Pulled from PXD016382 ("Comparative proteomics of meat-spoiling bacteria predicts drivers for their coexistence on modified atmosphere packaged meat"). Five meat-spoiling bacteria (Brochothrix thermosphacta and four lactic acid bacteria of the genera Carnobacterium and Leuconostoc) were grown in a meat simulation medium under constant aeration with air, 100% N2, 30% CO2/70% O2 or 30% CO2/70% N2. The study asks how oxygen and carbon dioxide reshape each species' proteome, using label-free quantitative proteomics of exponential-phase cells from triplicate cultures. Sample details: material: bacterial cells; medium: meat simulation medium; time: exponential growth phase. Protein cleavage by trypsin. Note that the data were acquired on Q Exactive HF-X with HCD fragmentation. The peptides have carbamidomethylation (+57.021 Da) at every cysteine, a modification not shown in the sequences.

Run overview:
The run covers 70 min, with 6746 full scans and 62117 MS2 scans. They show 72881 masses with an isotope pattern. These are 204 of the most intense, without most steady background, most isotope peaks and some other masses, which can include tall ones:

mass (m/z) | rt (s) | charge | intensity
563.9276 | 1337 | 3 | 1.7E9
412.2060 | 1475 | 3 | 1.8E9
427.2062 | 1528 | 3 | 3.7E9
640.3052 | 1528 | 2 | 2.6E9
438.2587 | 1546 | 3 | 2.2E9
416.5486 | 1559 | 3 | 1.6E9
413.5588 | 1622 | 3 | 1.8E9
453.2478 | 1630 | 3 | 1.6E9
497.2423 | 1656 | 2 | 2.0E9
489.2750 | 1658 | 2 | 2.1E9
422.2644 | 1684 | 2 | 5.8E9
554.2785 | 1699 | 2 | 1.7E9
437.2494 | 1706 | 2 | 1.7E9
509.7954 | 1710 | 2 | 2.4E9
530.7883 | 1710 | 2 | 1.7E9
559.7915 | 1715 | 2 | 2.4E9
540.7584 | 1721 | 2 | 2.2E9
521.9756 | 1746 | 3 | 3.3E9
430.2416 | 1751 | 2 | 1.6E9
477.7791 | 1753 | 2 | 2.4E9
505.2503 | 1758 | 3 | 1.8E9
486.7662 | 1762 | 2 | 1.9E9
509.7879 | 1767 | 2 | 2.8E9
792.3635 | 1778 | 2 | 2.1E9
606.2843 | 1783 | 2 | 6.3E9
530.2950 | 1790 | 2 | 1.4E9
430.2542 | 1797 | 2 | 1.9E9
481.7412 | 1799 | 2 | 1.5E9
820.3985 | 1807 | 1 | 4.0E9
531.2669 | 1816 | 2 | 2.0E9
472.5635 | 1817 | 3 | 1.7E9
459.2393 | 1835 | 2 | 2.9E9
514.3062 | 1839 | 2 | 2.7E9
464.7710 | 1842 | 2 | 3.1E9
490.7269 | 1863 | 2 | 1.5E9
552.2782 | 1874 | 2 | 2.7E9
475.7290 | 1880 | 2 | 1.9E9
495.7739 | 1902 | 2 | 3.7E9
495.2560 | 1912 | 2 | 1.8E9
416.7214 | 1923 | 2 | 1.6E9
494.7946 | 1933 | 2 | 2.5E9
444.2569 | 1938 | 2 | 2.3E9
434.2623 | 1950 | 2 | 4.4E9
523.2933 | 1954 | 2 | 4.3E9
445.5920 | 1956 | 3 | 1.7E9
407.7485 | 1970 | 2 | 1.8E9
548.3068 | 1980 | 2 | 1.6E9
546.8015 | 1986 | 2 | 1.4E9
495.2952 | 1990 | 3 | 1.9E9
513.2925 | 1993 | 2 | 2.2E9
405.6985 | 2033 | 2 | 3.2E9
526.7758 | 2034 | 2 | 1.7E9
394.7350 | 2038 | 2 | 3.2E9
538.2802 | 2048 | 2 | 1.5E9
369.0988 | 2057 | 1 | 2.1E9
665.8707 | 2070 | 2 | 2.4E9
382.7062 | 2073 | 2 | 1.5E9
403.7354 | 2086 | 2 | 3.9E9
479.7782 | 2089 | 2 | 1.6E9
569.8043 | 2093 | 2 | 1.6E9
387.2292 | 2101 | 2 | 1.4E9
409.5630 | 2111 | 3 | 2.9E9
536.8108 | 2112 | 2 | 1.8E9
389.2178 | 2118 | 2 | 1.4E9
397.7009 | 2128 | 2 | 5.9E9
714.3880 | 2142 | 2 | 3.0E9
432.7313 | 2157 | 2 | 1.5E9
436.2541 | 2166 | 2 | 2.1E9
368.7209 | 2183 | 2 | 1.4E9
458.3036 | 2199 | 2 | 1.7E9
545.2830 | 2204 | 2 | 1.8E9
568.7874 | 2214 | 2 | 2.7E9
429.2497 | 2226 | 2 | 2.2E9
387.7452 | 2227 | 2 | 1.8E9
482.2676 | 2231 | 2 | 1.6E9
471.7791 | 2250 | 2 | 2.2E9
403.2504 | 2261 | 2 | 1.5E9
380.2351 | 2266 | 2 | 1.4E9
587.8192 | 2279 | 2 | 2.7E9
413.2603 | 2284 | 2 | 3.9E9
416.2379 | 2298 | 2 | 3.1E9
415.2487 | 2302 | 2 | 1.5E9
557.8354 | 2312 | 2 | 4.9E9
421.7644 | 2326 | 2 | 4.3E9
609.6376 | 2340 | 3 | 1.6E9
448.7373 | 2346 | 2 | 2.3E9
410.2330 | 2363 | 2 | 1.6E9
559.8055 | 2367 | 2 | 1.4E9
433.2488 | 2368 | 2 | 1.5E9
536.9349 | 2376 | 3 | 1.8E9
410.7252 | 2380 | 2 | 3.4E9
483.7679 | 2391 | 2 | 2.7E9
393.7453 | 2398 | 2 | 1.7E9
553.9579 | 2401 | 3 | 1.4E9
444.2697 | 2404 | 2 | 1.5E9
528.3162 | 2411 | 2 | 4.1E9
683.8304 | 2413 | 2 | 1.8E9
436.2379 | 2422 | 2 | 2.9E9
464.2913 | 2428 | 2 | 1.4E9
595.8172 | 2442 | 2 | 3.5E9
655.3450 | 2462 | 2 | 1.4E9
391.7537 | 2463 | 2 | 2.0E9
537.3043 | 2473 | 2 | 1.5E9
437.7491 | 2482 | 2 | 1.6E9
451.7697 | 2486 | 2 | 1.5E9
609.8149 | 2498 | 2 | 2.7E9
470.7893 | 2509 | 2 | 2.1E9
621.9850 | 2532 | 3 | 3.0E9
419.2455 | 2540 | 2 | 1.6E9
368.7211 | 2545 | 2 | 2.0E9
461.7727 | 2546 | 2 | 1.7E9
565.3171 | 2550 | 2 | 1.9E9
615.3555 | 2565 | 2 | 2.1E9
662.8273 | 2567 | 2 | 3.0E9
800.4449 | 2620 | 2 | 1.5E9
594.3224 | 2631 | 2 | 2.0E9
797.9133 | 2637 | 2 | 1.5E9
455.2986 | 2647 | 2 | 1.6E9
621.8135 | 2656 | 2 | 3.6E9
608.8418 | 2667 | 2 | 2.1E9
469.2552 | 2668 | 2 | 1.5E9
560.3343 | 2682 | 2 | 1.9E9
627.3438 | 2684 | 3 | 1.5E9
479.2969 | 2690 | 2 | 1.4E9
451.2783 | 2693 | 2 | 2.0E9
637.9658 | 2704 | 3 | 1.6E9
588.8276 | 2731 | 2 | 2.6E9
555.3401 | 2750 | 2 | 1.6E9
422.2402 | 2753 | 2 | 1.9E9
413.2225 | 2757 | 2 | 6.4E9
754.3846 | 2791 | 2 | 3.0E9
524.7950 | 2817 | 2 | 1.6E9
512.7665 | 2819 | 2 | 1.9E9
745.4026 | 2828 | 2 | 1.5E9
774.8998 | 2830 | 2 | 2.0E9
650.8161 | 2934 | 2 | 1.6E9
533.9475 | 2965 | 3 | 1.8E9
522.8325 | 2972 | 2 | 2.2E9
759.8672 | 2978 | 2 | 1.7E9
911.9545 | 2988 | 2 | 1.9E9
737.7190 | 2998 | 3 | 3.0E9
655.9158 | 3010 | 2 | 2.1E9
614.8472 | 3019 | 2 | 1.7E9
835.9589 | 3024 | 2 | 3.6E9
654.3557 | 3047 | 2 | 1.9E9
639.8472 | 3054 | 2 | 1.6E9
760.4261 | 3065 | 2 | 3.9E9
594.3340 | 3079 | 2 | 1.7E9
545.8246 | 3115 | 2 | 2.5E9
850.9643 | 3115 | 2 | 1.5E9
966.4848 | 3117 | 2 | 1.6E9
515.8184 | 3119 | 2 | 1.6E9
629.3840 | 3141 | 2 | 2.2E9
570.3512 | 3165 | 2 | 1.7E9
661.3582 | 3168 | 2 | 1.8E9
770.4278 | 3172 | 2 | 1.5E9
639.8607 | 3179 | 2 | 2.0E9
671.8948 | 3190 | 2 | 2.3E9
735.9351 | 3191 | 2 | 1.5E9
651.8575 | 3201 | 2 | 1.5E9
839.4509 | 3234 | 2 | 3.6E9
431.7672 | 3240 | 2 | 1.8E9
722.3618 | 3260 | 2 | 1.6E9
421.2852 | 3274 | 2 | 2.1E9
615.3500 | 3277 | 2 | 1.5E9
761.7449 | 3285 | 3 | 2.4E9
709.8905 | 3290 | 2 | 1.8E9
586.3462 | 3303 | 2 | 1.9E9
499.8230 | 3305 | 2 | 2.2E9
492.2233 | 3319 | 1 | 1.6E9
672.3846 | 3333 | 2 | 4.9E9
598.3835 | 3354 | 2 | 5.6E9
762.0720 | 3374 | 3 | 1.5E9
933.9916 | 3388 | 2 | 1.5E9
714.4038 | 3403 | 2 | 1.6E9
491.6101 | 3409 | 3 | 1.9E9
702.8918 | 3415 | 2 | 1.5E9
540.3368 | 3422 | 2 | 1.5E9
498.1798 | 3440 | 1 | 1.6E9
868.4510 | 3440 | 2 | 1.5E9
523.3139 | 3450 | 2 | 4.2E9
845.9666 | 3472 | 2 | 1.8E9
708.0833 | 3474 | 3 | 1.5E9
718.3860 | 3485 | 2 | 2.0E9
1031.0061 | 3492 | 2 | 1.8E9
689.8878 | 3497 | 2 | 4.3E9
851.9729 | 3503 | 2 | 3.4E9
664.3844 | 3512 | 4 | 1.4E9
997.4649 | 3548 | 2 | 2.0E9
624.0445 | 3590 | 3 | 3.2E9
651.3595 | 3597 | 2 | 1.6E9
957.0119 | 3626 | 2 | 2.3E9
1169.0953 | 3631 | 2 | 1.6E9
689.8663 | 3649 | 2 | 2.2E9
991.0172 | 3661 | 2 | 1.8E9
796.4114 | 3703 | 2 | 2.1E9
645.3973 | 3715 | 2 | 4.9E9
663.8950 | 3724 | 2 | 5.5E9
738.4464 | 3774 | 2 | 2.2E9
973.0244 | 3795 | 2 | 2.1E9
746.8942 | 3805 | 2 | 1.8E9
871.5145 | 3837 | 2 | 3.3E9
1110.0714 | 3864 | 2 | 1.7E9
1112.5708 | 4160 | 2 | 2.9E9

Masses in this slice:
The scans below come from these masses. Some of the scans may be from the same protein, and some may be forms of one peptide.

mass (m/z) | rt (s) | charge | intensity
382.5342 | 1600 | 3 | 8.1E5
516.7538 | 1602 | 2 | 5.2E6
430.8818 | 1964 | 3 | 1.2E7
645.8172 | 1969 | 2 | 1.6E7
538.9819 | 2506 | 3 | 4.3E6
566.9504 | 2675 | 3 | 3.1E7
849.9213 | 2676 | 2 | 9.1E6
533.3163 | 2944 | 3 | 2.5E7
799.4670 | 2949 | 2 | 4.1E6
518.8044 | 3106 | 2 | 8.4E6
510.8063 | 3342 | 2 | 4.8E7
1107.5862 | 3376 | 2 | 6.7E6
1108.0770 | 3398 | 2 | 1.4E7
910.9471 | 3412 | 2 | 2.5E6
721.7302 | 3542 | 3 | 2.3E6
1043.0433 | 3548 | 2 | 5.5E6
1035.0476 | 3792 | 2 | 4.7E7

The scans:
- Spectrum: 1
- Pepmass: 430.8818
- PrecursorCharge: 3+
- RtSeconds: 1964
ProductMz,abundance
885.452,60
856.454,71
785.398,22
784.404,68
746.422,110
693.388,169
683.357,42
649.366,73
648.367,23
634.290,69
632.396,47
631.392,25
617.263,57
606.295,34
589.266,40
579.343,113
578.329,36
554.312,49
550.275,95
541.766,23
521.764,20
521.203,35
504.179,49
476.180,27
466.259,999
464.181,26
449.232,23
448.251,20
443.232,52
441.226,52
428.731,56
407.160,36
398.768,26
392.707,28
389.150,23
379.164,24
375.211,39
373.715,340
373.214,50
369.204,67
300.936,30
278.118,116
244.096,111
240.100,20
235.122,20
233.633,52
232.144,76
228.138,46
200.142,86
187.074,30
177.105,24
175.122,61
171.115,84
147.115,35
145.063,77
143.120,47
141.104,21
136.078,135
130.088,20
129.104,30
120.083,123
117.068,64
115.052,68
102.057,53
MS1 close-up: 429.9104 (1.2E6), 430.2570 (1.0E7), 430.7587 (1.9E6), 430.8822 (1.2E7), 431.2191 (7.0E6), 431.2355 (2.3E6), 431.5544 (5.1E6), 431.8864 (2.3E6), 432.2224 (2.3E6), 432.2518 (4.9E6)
Explained peaks: 175.122 is y1 +R; 441.226 is y3 +HE; 554.312 is y4 +I; 683.357 is y5 +E; 784.404 is y6 +T; 392.707 is y6 2+; 885.452 is y7 +T; 443.232 is y7 2+; 145.063 is b2 +SG; 117.068 is a2; 102.057 is imm. E; 120.083 is imm. F
Proposed sequence: SGGGFTTEIHER
Conf.: 90%

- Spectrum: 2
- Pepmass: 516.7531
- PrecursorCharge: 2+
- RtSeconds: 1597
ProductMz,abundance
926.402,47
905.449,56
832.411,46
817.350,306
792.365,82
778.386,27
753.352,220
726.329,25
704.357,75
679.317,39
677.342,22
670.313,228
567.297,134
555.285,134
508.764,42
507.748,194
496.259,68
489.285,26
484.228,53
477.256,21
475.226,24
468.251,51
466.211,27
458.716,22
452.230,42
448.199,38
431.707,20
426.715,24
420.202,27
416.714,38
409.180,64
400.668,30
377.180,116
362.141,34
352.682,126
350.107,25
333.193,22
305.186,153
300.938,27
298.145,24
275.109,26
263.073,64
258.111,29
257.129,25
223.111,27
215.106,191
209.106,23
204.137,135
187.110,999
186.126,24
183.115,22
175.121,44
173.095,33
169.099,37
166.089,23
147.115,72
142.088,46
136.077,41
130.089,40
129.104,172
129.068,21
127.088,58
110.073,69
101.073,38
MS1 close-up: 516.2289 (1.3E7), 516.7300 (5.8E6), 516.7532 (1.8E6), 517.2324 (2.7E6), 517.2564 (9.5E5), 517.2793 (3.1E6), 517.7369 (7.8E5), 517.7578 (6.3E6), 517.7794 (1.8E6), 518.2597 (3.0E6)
Explained peaks: 175.121 is y1 +R; 333.193 is y3 +AS; 496.259 is y4 +Y; 567.297 is y5 +A; 704.357 is y6 +H; 352.682 is y6 2+; 832.411 is y8 +GA; 416.714 is y8 2+; 452.230 is y9 2+ +A; 258.111 is b3 +EAG; 466.211 is b5 +AH; 448.199 is b5-H2O; 173.095 is a2; 507.748 is prec-H2O 2+; 110.073 is imm. H; 136.077 is imm. Y
Proposed sequence: EAGAHAYASR
Conf.: 99%

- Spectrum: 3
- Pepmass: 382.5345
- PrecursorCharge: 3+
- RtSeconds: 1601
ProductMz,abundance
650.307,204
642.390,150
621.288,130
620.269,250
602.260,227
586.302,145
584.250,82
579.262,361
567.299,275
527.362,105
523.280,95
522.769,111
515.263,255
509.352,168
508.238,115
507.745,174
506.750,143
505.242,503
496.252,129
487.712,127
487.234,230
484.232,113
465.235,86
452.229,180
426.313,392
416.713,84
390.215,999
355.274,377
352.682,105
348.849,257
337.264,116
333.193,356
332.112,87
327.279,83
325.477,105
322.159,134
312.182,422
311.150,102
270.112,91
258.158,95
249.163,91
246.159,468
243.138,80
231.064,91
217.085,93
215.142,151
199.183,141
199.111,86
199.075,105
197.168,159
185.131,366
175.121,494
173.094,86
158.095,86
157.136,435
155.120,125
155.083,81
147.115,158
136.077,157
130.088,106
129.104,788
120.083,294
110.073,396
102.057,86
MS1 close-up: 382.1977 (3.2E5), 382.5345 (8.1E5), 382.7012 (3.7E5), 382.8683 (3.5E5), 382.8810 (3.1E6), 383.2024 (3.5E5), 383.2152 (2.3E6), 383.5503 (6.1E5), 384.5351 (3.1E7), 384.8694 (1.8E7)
Against scan 2, this peptide measures about 113.09 Da heavier. Shared peaks include scan 2's y1, y3, y4, y5, y6 2+, y8 2+ and y9 2+.
Explained peaks: 175.121 is y1 +R; 333.193 is y3 +AS; 496.252 is y4 +Y; 567.299 is y5 +A; 352.682 is y6 2+ +H; 416.713 is y8 2+ +GA; 452.229 is y9 2+ +A; 243.138 is b2 +IE; 158.095 is y1-NH3; 507.745 is y10-H2O 2+; 508.238 is y10-NH3 2+; 215.142 is a2; 102.057 is imm. E; 110.073 is imm. H; 136.077 is imm. Y
Proposed sequence: IEAGAHAYASR
Conf.: 99%

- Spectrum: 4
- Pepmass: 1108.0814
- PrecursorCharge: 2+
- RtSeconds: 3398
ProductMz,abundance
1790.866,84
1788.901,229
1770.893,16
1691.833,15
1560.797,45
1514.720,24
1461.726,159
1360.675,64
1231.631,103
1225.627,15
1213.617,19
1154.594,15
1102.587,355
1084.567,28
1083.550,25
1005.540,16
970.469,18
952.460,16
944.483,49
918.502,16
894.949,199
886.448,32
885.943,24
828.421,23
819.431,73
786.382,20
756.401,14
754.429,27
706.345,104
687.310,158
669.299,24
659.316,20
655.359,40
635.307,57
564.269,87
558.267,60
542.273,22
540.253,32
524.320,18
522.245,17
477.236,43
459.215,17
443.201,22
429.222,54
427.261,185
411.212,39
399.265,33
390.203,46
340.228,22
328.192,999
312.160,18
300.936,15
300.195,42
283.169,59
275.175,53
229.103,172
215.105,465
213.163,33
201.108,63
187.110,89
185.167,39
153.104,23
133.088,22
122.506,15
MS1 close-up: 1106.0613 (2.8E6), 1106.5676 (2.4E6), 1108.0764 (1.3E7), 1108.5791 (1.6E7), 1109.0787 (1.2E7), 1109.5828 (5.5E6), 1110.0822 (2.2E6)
Explained peaks: 275.175 is y3 +GAK; 390.203 is y4 +N(deam); 477.236 is y5 +S; 564.269 is y6 +S; 635.307 is y7 +A; 706.345 is y8 +A; 819.431 is y9 +I; 918.502 is y10 +V; 1005.540 is y11 +S; 1102.587 is y12 +P; 1231.631 is y13 +E; 1360.675 is y14 +E; 1461.726 is y15 +T; 1560.797 is y16 +V; 1691.833 is y17 +M; 1788.901 is y18 +P; 894.949 is y18 2+; 944.483 is y19 2+ +V; 215.105 is b2 +DV; 328.192 is b3 +I; 427.261 is b4 +V; 524.320 is b5 +P; 655.359 is b6 +M; 754.429 is b7 +V; 1213.617 is y13-H2O; 1770.893 is y18-H2O; 885.943 is y18-H2O 2+; 187.110 is a2; 300.195 is a3; 399.265 is a4; 185.167 is int VI-CO; 201.108 is int PM-CO; 213.163 is int VI; 229.103 is int PM; 429.222 is int PMVT; 459.215 is int VTEE; 558.267 is int PMVTE; 687.310 is int PMVTEE; 886.448 is y18-H2O 2+ M+1
Proposed sequence: DVIVPMVTEEPSVIAASSN(deam)GAK
Conf.: 99%

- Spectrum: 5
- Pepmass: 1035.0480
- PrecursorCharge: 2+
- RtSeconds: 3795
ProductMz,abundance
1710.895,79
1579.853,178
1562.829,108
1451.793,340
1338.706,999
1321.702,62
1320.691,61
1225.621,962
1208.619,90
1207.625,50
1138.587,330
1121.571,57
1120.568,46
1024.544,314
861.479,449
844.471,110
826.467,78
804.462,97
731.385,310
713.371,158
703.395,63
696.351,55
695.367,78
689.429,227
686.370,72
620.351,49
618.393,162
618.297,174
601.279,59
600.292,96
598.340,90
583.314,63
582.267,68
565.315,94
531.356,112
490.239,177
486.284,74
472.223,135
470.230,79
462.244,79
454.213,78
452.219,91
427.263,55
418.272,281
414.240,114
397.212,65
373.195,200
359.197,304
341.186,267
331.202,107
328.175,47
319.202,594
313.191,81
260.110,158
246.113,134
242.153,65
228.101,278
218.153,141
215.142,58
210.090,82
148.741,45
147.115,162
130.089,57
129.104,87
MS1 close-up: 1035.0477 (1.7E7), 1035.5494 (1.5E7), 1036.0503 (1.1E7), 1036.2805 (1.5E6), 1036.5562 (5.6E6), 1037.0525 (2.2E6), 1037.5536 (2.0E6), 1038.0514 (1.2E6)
Explained peaks: 147.115 is y1 +K; 218.153 is y2 +A; 319.202 is y3 +T; 418.272 is y4 +V; 531.356 is y5 +L; 618.393 is y6 +S; 689.429 is y7 +A; 804.462 is y8 +D; 861.479 is y9 +G; 1024.544 is y10 +Y; 1138.587 is y11 +N; 1225.621 is y12 +S; 1338.706 is y13 +L; 1451.793 is y14 +I; 1579.853 is y15 +Q; 1710.895 is y16 +M; 246.113 is b3 +GST; 359.197 is b4 +L; 490.239 is b5 +M; 618.297 is b6 +Q; 731.385 is b7 +I; 844.471 is b8 +L; 1208.619 is b11 +SNY; 129.104 is y1-H2O; 130.089 is y1-NH3; 1120.568 is y11-H2O; 1121.571 is y11-NH3; 1320.691 is y13-H2O; 1562.829 is y15-NH3; 228.101 is b3-H2O; 341.186 is b4-H2O; 472.223 is b5-H2O; 600.292 is b6-H2O; 713.371 is b7-H2O; 826.467 is b8-H2O; 331.202 is a4; 462.244 is a5; 215.142 is int TL; 242.153 is int QI; 260.110 is int MQ; 373.195 is int LMQ; 486.284 is int LMQI; 1321.702 is y13-H2O M+1
Proposed sequence: GSTLMQILSNYGDASLVTAK
Conf.: 99%

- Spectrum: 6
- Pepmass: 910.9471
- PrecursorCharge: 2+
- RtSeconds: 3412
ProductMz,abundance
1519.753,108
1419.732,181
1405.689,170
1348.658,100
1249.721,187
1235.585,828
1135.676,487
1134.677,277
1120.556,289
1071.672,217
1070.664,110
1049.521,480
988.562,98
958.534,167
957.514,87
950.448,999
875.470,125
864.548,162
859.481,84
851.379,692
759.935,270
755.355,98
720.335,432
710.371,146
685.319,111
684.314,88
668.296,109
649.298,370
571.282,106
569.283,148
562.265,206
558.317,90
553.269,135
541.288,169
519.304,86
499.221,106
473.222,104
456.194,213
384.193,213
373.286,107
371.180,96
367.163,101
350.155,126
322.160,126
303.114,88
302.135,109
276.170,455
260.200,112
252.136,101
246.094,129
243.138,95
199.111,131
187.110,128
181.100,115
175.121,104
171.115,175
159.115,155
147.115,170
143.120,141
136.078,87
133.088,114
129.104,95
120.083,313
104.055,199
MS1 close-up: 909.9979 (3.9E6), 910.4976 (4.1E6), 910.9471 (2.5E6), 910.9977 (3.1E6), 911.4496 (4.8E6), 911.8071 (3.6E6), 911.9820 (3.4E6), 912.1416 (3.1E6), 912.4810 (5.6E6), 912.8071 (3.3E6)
Explained peaks: 175.121 is y1 +R; 276.170 is y2 +T; 562.265 is y5 +GND; 649.298 is y6 +S; 720.335 is y7 +A; 851.379 is y8 +M; 950.448 is y9 +V; 1049.521 is y10 +V; 1120.556 is y11 +A; 1235.585 is y12 +D; 1405.689 is y14 +GI; 171.115 is b2 +GI; 473.222 is b5 +MNG; 456.194 is b5-NH3; 569.283 is b6-NH3; 684.314 is b7-NH3; 755.355 is b8-NH3; 143.120 is a2; 246.094 is int MN; 303.114 is int MNG; 104.055 is imm. M
Proposed sequence: GIMNGIDAVVMASGNDTR
Conf.: 99%

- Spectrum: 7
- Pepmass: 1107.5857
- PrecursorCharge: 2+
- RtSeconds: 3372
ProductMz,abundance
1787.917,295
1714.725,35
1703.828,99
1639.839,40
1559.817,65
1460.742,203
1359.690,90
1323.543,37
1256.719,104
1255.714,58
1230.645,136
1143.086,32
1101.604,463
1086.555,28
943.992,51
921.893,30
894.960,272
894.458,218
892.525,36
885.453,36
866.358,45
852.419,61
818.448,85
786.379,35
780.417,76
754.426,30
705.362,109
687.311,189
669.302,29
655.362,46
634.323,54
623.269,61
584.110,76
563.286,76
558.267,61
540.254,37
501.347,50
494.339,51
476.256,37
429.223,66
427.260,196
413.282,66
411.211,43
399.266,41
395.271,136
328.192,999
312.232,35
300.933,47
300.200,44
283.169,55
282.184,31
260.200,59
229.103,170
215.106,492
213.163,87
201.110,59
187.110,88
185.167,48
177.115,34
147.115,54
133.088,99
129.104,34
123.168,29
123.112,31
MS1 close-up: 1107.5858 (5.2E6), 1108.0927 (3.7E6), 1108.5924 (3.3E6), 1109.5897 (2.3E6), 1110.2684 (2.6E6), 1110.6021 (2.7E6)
Relative to scan 4, this peptide measures about 0.99 Da lighter. The peaks in common include scan 4's b2, b3, b4, b6 and b7. Moved by the same mass: that scan's y5 to 476.256, y6 to 563.286, y7 to 634.323, y8 to 705.362, y9 to 818.448.
Explained peaks: 147.115 is y1 +K; 476.256 is y5; 563.286 is y6 +S; 634.323 is y7 +A; 705.362 is y8 +A; 818.448 is y9 +I; 1101.604 is y12 +PSV; 1230.645 is y13 +E; 1359.690 is y14 +E; 1460.742 is y15 +T; 1559.817 is y16 +V; 780.417 is y16 2+; 1787.917 is y18 +PM; 894.458 is y18 2+; 943.992 is y19 2+ +V; 215.106 is b2 +DV; 328.192 is b3 +I; 427.260 is b4 +V; 655.362 is b6 +PM; 754.426 is b7 +V; 129.104 is y1-H2O; 885.453 is y18-H2O 2+; 187.110 is a2; 399.266 is a4; 185.167 is int VI-CO; 201.110 is int PM-CO; 213.163 is int VI; 229.103 is int PM; 312.232 is int VIV; 429.223 is int PMVT; 558.267 is int PMVTE; 687.311 is int PMVTEE; 894.960 is y18 2+ M+1
Proposed sequence: DVIVPMVTEEPSVIAASSNGAK
Conf.: 99%

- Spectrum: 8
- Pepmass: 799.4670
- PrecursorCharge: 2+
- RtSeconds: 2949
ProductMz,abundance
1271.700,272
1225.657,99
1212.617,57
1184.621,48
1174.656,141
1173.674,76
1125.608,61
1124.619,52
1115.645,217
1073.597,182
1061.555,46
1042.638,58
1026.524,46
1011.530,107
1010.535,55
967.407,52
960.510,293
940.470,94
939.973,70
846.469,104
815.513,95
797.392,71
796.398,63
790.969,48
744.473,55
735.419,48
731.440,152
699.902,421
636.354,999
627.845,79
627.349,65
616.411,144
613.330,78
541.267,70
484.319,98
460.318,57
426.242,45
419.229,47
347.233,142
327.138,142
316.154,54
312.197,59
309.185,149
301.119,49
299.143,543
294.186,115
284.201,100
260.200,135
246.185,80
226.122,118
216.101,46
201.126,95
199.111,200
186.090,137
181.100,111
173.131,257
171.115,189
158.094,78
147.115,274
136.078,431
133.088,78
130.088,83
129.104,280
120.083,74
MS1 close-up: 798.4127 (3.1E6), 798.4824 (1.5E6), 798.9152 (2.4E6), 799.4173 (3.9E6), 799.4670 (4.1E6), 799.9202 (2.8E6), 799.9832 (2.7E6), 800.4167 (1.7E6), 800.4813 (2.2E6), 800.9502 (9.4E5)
Explained peaks: 147.115 is y1 +K; 260.200 is y2 +L; 744.473 is y7; 815.513 is y8 +A; 1042.638 is y10 +NL; 1173.674 is y11 +M; 699.902 is y13 2+ +PQ; 735.419 is y14 2+ +A; 1225.657 is b12; 613.330 is b12 2+; 129.104 is y1-H2O; 130.088 is y1-NH3; 419.229 is b8-NH3 2+
Proposed sequence: KAPQMNLATAQAILK
Conf.: 99%

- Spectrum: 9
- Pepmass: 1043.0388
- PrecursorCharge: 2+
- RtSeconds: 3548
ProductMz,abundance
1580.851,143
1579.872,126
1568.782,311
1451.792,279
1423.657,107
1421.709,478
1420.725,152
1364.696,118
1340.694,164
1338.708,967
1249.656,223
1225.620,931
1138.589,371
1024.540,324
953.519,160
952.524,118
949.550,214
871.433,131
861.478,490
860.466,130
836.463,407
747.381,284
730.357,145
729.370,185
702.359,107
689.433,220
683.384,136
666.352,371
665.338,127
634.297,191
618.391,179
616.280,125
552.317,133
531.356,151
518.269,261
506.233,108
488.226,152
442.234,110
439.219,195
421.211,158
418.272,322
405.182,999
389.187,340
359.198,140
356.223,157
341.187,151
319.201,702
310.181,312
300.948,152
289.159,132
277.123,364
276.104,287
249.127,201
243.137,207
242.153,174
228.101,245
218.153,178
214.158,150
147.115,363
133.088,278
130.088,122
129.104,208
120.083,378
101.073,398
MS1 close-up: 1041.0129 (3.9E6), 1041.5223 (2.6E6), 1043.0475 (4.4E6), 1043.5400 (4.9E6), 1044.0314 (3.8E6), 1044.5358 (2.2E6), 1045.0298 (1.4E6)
Against scan 5, this peptide measures about 15.98 Da heavier. Recurring here: that scan's y6, y7, y9, y10, y11, y12, y13 and y14. Moved by the same mass: scan 5's b5 to 506.233, b7 to 747.381, b8 to 860.466.
Explained peaks: 147.115 is y1 +K; 218.153 is y2 +A; 319.201 is y3 +T; 418.272 is y4 +V; 531.356 is y5 +L; 618.391 is y6 +S; 689.433 is y7 +A; 861.478 is y9 +GD; 1024.540 is y10 +Y; 1138.589 is y11 +N; 1225.620 is y12 +S; 1338.708 is y13 +L; 1451.792 is y14 +I; 359.198 is b4; 506.233 is b5 +M(ox); 634.297 is b6 +Q; 747.381 is b7 +I; 860.466 is b8 +L; 129.104 is y1-H2O; 130.088 is y1-NH3; 228.101 is b3-H2O; 341.187 is b4-H2O; 442.234 is b5-CH4SO; 488.226 is b5-H2O; 616.280 is b6-H2O; 683.384 is b7-CH4SO; 729.370 is b7-H2O; 730.357 is b7-NH3; 214.158 is int QI-CO; 242.153 is int QI; 276.104 is int M(ox)Q; 389.187 is int LM(ox)Q; 101.073 is imm. Q
Proposed sequence: GSTLM(ox)QILSNYGDASLVTAK
Conf.: 90%
Probably co-isolated: FEQLFGNGNELGLNIEYK (2+), giving 277.123 is b2; 310.181 is y2; 405.182 is b3; 518.269 is b4; 665.338 is b5; 666.352 is y5; 836.463 is y7; 949.550 is y8; 1249.656 is y11; 1420.725 is y13

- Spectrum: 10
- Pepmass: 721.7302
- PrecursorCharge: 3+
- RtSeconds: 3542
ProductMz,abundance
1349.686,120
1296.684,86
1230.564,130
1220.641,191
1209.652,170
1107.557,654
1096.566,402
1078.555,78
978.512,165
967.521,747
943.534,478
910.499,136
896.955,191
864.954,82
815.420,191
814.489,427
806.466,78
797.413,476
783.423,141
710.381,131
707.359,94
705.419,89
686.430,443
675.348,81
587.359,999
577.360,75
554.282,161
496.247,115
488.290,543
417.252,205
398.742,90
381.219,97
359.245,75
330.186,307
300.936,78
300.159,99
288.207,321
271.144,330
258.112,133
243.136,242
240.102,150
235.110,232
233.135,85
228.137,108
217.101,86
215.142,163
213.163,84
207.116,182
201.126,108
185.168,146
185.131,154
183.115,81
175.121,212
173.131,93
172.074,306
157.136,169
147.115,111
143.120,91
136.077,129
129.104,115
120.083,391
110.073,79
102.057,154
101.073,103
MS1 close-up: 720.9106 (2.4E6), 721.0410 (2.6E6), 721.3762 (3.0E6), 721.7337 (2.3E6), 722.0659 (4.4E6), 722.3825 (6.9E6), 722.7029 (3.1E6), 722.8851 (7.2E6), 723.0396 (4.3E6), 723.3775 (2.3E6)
Explained peaks: 175.121 is y1 +R; 288.207 is y2 +L; 417.252 is y3 +E; 488.290 is y4 +A; 587.359 is y5 +V; 686.430 is y6 +V; 814.489 is y7 +Q; 943.534 is y8 +E; 185.131 is b2 +AL; 705.419 is b8; 806.466 is b9 +T; 978.512 is b11 +GD; 1107.557 is b12 +E; 554.282 is b12 2+; 1220.641 is b13 +I; 1349.686 is b14 +E; 675.348 is b14 2+; 398.742 is y7-H2O 2+; 864.954 is b18-H2O 2+; 157.136 is a2; 215.142 is int EI-CO; 228.137 is int QV; 240.102 is int EQ-H2O; 243.136 is int EI; 258.112 is int EQ; 300.159 is int VAE; 101.073 is imm. Q; 102.057 is imm. E; 110.073 is imm. H
Proposed sequence: ALAIHAGATGDEIEQVVAELR
Conf.: 99%
Probably co-isolated: FSLEGLSTIDSFK (2+), giving 147.115 is y1; 235.110 is b2; 381.219 is y3; 496.247 is y4; 710.381 is y6; 797.413 is y7; 910.499 is y8; 967.521 is y9; 1096.566 is y10; 1209.652 is y11; 1296.684 is y12

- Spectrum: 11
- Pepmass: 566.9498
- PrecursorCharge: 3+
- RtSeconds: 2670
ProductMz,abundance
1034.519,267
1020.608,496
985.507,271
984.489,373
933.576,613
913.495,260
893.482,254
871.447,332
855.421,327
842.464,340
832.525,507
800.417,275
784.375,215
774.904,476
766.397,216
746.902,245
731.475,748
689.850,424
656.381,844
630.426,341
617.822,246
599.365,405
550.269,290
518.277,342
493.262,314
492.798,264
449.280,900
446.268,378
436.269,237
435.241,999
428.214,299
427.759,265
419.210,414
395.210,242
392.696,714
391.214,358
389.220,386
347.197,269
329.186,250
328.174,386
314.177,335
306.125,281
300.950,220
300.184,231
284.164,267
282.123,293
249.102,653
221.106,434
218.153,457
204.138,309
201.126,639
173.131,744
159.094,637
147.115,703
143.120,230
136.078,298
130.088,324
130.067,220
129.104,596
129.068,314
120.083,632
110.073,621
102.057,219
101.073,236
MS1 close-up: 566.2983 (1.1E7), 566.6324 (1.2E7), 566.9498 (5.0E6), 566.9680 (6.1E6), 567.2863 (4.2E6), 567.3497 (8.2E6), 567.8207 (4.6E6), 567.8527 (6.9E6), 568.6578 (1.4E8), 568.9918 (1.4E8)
Explained peaks: 435.241 is y3 +PYR; 550.269 is y4 +D; 800.417 is y6 +HL; 871.447 is y7 +A; 1034.519 is y8 +Y; 201.126 is b2 +IS; 784.375 is y13-H2O 2+; 173.131 is a2; 102.057 is imm. E; 110.073 is imm. H; 136.078 is imm. Y
Proposed sequence: ISEATYYAHLDPYR
Conf.: 90%
Probably co-isolated: LSTTTGSILIK (2+), giving 147.115 is y1; 630.426 is y6; 731.475 is y7; 832.525 is y8; 933.576 is y9; 1020.608 is y10

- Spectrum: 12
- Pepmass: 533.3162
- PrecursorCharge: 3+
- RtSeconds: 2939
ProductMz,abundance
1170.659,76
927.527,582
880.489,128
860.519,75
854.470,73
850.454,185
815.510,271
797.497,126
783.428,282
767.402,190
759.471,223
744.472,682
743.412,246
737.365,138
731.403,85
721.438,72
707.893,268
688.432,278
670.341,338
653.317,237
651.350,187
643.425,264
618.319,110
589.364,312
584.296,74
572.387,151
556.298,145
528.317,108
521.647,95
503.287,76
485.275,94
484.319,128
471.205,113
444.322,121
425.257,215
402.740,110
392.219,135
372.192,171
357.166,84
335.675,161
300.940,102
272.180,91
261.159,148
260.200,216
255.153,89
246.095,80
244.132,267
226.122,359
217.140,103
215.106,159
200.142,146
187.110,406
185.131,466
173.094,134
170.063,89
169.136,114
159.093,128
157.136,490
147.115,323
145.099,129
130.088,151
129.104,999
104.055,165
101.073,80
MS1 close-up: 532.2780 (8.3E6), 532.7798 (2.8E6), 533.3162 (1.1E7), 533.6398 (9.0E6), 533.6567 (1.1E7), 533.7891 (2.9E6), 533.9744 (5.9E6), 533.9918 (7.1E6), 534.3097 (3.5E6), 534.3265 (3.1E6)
Same neutral mass as scan 8, in a different charge state and at about the same time. The peaks in common include scan 8's y1, y2, y7 and y8.
Explained peaks: 147.115 is y1 +K; 260.200 is y2 +L; 444.322 is y4 +AI; 572.387 is y5 +Q; 643.425 is y6 +A; 744.472 is y7 +T; 815.510 is y8 +A; 200.142 is b2 +KA; 425.257 is b4 +PQ; 556.298 is b5 +M; 670.341 is b6 +N; 335.675 is b6 2+; 783.428 is b7 +L; 392.219 is b7 2+; 854.470 is b8 +A; 129.104 is y1-H2O; 130.088 is y1-NH3; 797.497 is y8-H2O; 653.317 is b6-NH3; 226.122 is int ATA-H2O; 244.132 is int ATA; 357.166 is int PQM; 372.192 is int ATAQ; 471.205 is int PQMN; 584.296 is int PQMNL; 101.073 is imm. Q; 104.055 is imm. M
Proposed sequence: KAPQMNLATAQAILK
Conf.: 99%
Probably co-isolated: IALMDKPVIDEINK (3+), giving 185.131 is b2; 261.159 is y2; 503.287 is y4; 618.319 is y5; 731.403 is y6; 927.527 is y8; 1170.659 is y10

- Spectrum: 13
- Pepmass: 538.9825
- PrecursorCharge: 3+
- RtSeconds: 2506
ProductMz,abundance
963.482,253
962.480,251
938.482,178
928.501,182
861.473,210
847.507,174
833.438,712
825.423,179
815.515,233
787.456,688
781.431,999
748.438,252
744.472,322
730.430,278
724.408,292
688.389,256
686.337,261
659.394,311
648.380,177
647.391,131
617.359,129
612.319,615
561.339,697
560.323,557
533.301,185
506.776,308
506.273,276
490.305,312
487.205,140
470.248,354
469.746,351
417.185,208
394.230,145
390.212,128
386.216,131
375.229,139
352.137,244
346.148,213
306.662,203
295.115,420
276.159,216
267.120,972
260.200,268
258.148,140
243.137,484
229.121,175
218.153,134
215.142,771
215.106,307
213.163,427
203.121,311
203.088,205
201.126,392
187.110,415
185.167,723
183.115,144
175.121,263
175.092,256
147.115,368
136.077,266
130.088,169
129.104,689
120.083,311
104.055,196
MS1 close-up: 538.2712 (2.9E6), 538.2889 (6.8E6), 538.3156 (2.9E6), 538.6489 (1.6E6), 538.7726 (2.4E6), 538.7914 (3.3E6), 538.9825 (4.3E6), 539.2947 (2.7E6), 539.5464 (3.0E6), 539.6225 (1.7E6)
Explained peaks: 147.115 is y1 +K; 260.200 is y2 +L; 744.472 is y7; 686.337 is b6; 130.088 is y1-NH3; 183.115 is b2-NH3; 612.319 is b12-H2O 2+; 104.055 is imm. M
Proposed sequence: KAPQM(ox)NLATAQAILK via the M+1 peak
Conf.: 30%

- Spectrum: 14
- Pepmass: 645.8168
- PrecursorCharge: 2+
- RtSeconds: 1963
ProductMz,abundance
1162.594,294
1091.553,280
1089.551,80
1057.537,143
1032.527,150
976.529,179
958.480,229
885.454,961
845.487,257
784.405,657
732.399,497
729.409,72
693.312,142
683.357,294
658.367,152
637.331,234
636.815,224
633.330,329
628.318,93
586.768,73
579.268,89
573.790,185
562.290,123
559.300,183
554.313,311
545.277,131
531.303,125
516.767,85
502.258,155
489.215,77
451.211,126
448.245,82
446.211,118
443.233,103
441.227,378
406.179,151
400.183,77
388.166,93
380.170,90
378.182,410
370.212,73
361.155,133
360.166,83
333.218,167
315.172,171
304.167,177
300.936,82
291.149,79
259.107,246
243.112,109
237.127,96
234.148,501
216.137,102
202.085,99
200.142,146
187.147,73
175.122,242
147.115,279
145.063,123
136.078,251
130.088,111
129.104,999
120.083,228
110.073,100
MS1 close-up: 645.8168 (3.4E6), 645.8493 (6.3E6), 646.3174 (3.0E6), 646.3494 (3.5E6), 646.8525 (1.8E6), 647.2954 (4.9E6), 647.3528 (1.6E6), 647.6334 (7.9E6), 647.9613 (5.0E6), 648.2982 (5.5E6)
The same neutral mass as scan 1, at another charge and at about the same time. Recurring here: scan 1's b2, y1, y3, y4, y5, y6, y7 and y7 2+.
Explained peaks: 175.122 is y1 +R; 304.167 is y2 +E; 441.227 is y3 +H; 554.313 is y4 +I; 683.357 is y5 +E; 784.405 is y6 +T; 885.454 is y7 +T; 443.233 is y7 2+; 1032.527 is y8 +F; 516.767 is y8 2+; 1089.551 is y9 +G; 545.277 is y9 2+; 573.790 is y10 2+ +G; 145.063 is b2 +SG; 202.085 is b3 +G; 259.107 is b4 +G; 406.179 is b5 +F; 388.166 is b5-H2O; 489.215 is b6-H2O; 378.182 is a5; 636.815 is prec-H2O 2+; 110.073 is imm. H; 120.083 is imm. F
Proposed sequence: SGGGFTTEIHER
Conf.: 99%
Probably co-isolated: KADMIVANDVSK (2+), giving 147.115 is y1; 200.142 is b2; 234.148 is y2; 315.172 is b3; 333.218 is y3; 446.211 is b4; 448.245 is y4; 559.300 is b5; 562.290 is y5; 633.330 is y6; 658.367 is b6; 729.409 is b7; 732.399 is y7; 845.487 is y8; 958.480 is b9; 976.529 is y9; 1091.553 is y10; 1162.594 is y11

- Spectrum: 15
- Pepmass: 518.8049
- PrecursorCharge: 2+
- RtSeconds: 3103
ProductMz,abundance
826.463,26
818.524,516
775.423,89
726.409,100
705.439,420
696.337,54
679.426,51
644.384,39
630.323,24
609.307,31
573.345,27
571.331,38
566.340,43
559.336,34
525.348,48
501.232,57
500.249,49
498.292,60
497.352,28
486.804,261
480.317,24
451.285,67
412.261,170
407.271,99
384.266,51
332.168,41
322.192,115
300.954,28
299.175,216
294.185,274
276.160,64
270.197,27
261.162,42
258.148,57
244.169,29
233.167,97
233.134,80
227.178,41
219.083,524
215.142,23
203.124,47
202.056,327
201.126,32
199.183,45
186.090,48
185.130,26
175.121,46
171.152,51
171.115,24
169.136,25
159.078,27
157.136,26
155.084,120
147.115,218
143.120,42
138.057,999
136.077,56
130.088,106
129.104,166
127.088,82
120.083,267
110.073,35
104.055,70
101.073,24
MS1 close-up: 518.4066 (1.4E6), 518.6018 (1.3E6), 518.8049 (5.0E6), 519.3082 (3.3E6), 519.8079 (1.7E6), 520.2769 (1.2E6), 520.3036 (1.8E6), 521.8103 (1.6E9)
Explained peaks: 147.115 is y1 +K; 294.185 is y2 +F; 407.271 is y3 +I; 705.439 is y6 +GQL; 818.524 is y7 +I; 219.083 is b2 +AM(ox); 332.168 is b3 +I; 129.104 is y1-H2O; 130.088 is y1-NH3; 155.084 is b2-CH4SO; 566.340 is b6-CH4SO; 679.426 is b7-CH4SO; 486.804 is prec-CH4SO 2+; 299.175 is int IGQ; 412.261 is int IGQL; 101.073 is imm. Q; 104.055 is imm. M; 120.083 is imm. F
Proposed sequence: AM(ox)IGQLIFK
Conf.: 99%

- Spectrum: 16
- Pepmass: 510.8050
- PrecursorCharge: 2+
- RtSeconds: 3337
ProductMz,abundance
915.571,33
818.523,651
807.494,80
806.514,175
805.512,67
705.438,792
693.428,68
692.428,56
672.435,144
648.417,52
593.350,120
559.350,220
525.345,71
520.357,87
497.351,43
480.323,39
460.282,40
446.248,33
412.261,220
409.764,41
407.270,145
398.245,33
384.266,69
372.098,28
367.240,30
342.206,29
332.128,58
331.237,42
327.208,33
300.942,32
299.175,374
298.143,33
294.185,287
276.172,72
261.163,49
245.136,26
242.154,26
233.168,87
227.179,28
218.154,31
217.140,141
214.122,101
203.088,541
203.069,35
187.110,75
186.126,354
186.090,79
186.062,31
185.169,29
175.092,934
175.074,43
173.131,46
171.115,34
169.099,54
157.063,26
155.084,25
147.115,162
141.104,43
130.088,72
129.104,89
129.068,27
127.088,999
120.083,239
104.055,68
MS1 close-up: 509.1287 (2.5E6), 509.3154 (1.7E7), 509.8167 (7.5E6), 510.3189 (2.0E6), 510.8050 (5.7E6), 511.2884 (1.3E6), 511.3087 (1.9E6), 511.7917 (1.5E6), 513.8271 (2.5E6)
Relative to scan 15, the neutral mass is about 16.00 Da lighter. Shared peaks include that scan's y1, y2, y3, y6 and y7. Shifted by that mass: that scan's b2 to 203.088.
Explained peaks: 147.115 is y1 +K; 294.185 is y2 +F; 407.270 is y3 +I; 520.357 is y4 +L; 648.417 is y5 +Q; 705.438 is y6 +G; 818.523 is y7 +I; 409.764 is y7 2+; 203.088 is b2 +AM; 129.104 is y1-H2O; 130.088 is y1-NH3; 276.172 is y2-H2O; 175.092 is a2; 171.115 is int IG; 186.090 is int GQ; 217.140 is int MI-CO; 227.179 is int LI; 233.168 is int IF-CO; 242.154 is int QL; 245.136 is int MI; 261.163 is int IF; 299.175 is int IGQ; 412.261 is int IGQL; 104.055 is imm. M; 120.083 is imm. F
Proposed sequence: AMIGQLIFK
Conf.: 99%

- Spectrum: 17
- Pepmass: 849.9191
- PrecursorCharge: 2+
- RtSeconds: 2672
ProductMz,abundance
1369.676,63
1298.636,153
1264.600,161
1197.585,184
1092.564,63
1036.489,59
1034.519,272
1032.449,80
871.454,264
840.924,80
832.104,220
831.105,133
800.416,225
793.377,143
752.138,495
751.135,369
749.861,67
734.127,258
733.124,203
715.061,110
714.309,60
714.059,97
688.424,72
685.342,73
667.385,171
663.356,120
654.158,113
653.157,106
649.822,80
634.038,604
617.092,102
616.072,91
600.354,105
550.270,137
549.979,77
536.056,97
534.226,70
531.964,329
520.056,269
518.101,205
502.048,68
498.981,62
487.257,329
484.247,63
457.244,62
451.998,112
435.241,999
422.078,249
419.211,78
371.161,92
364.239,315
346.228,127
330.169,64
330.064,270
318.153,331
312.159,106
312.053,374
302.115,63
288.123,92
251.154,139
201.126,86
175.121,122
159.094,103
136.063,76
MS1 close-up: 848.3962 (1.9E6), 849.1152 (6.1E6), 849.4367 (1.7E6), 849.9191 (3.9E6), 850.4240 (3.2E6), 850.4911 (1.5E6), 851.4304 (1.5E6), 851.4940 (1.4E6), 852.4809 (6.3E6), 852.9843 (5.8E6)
Same neutral mass as scan 11, in a different charge state and at about the same time. Recurring here: that scan's b2, y3, y4, y6, y7 and y8.
Explained peaks: 175.121 is y1 +R; 435.241 is y3 +PY; 550.270 is y4 +D; 663.356 is y5 +L; 800.416 is y6 +H; 871.454 is y7 +A; 1034.519 is y8 +Y; 1197.585 is y9 +Y; 1298.636 is y10 +T; 649.822 is y10 2+; 1369.676 is y11 +A; 685.342 is y11 2+; 749.861 is y12 2+ +E; 793.377 is y13 2+ +S; 201.126 is b2 +IS; 330.169 is b3 +E; 1036.489 is b9; 1264.600 is b11 +LD; 312.159 is b3-H2O; 484.247 is b5-H2O; 840.924 is prec-H2O 2+; 288.123 is int SEA
Proposed sequence: ISEATYYAHLDPYR
Conf.: 99%

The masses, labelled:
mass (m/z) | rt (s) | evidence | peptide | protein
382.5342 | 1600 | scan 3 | IEAGAHAYASR | 3-hydroxy-3-methylglutaryl coenzyme A reductase (A0A7Z8G4N7)
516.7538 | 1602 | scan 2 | EAGAHAYASR | 3-hydroxy-3-methylglutaryl coenzyme A reductase (A0A7Z8G4N7)
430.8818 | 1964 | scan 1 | SGGGFTTEIHER | 3-hydroxy-3-methylglutaryl coenzyme A reductase (A0A7Z8G4N7)
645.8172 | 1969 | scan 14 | SGGGFTTEIHER | 3-hydroxy-3-methylglutaryl coenzyme A reductase (A0A7Z8G4N7)
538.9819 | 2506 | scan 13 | KAPQM(ox)NLATAQAILK via the M+1 peak (only a guess) | 3-hydroxy-3-methylglutaryl coenzyme A reductase (A0A7Z8G4N7), if the peptide is right
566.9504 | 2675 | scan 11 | ISEATYYAHLDPYR | 3-hydroxy-3-methylglutaryl coenzyme A reductase (A0A7Z8G4N7)
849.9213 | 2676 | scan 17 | ISEATYYAHLDPYR | 3-hydroxy-3-methylglutaryl coenzyme A reductase (A0A7Z8G4N7)
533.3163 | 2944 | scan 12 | KAPQMNLATAQAILK | 3-hydroxy-3-methylglutaryl coenzyme A reductase (A0A7Z8G4N7)
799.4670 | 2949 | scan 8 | KAPQMNLATAQAILK | 3-hydroxy-3-methylglutaryl coenzyme A reductase (A0A7Z8G4N7)
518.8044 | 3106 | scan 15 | AM(ox)IGQLIFK | 3-hydroxy-3-methylglutaryl coenzyme A reductase (A0A7Z8G4N7)
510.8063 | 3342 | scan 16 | AMIGQLIFK | 3-hydroxy-3-methylglutaryl coenzyme A reductase (A0A7Z8G4N7)
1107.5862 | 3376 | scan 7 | DVIVPMVTEEPSVIAASSNGAK | 3-hydroxy-3-methylglutaryl coenzyme A reductase (A0A7Z8G4N7)
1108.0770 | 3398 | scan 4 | DVIVPMVTEEPSVIAASSN(deam)GAK | 3-hydroxy-3-methylglutaryl coenzyme A reductase (A0A7Z8G4N7)
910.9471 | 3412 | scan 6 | GIMNGIDAVVMASGNDTR | 3-hydroxy-3-methylglutaryl coenzyme A reductase (A0A7Z8G4N7)
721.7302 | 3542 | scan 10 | ALAIHAGATGDEIEQVVAELR | 3-hydroxy-3-methylglutaryl coenzyme A reductase (A0A7Z8G4N7)
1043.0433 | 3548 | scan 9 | GSTLM(ox)QILSNYGDASLVTAK | 3-hydroxy-3-methylglutaryl coenzyme A reductase (A0A7Z8G4N7)
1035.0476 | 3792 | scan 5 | GSTLMQILSNYGDASLVTAK | 3-hydroxy-3-methylglutaryl coenzyme A reductase (A0A7Z8G4N7)

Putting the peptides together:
- Scans 1, 2, 3, 4, 5, 6, 7, 8, 9, 10, 11, 12, 14, 15, 16 and 17: 10 peptides of 3-hydroxy-3-methylglutaryl coenzyme A reductase (CKN69_05810, A0A7Z8G4N7). These scans cover residues 72-93, 97-117, 206-225, 247-260, 267-284, 286-296 and 387-422 of its 425 residues. Scan 13 may belong here too.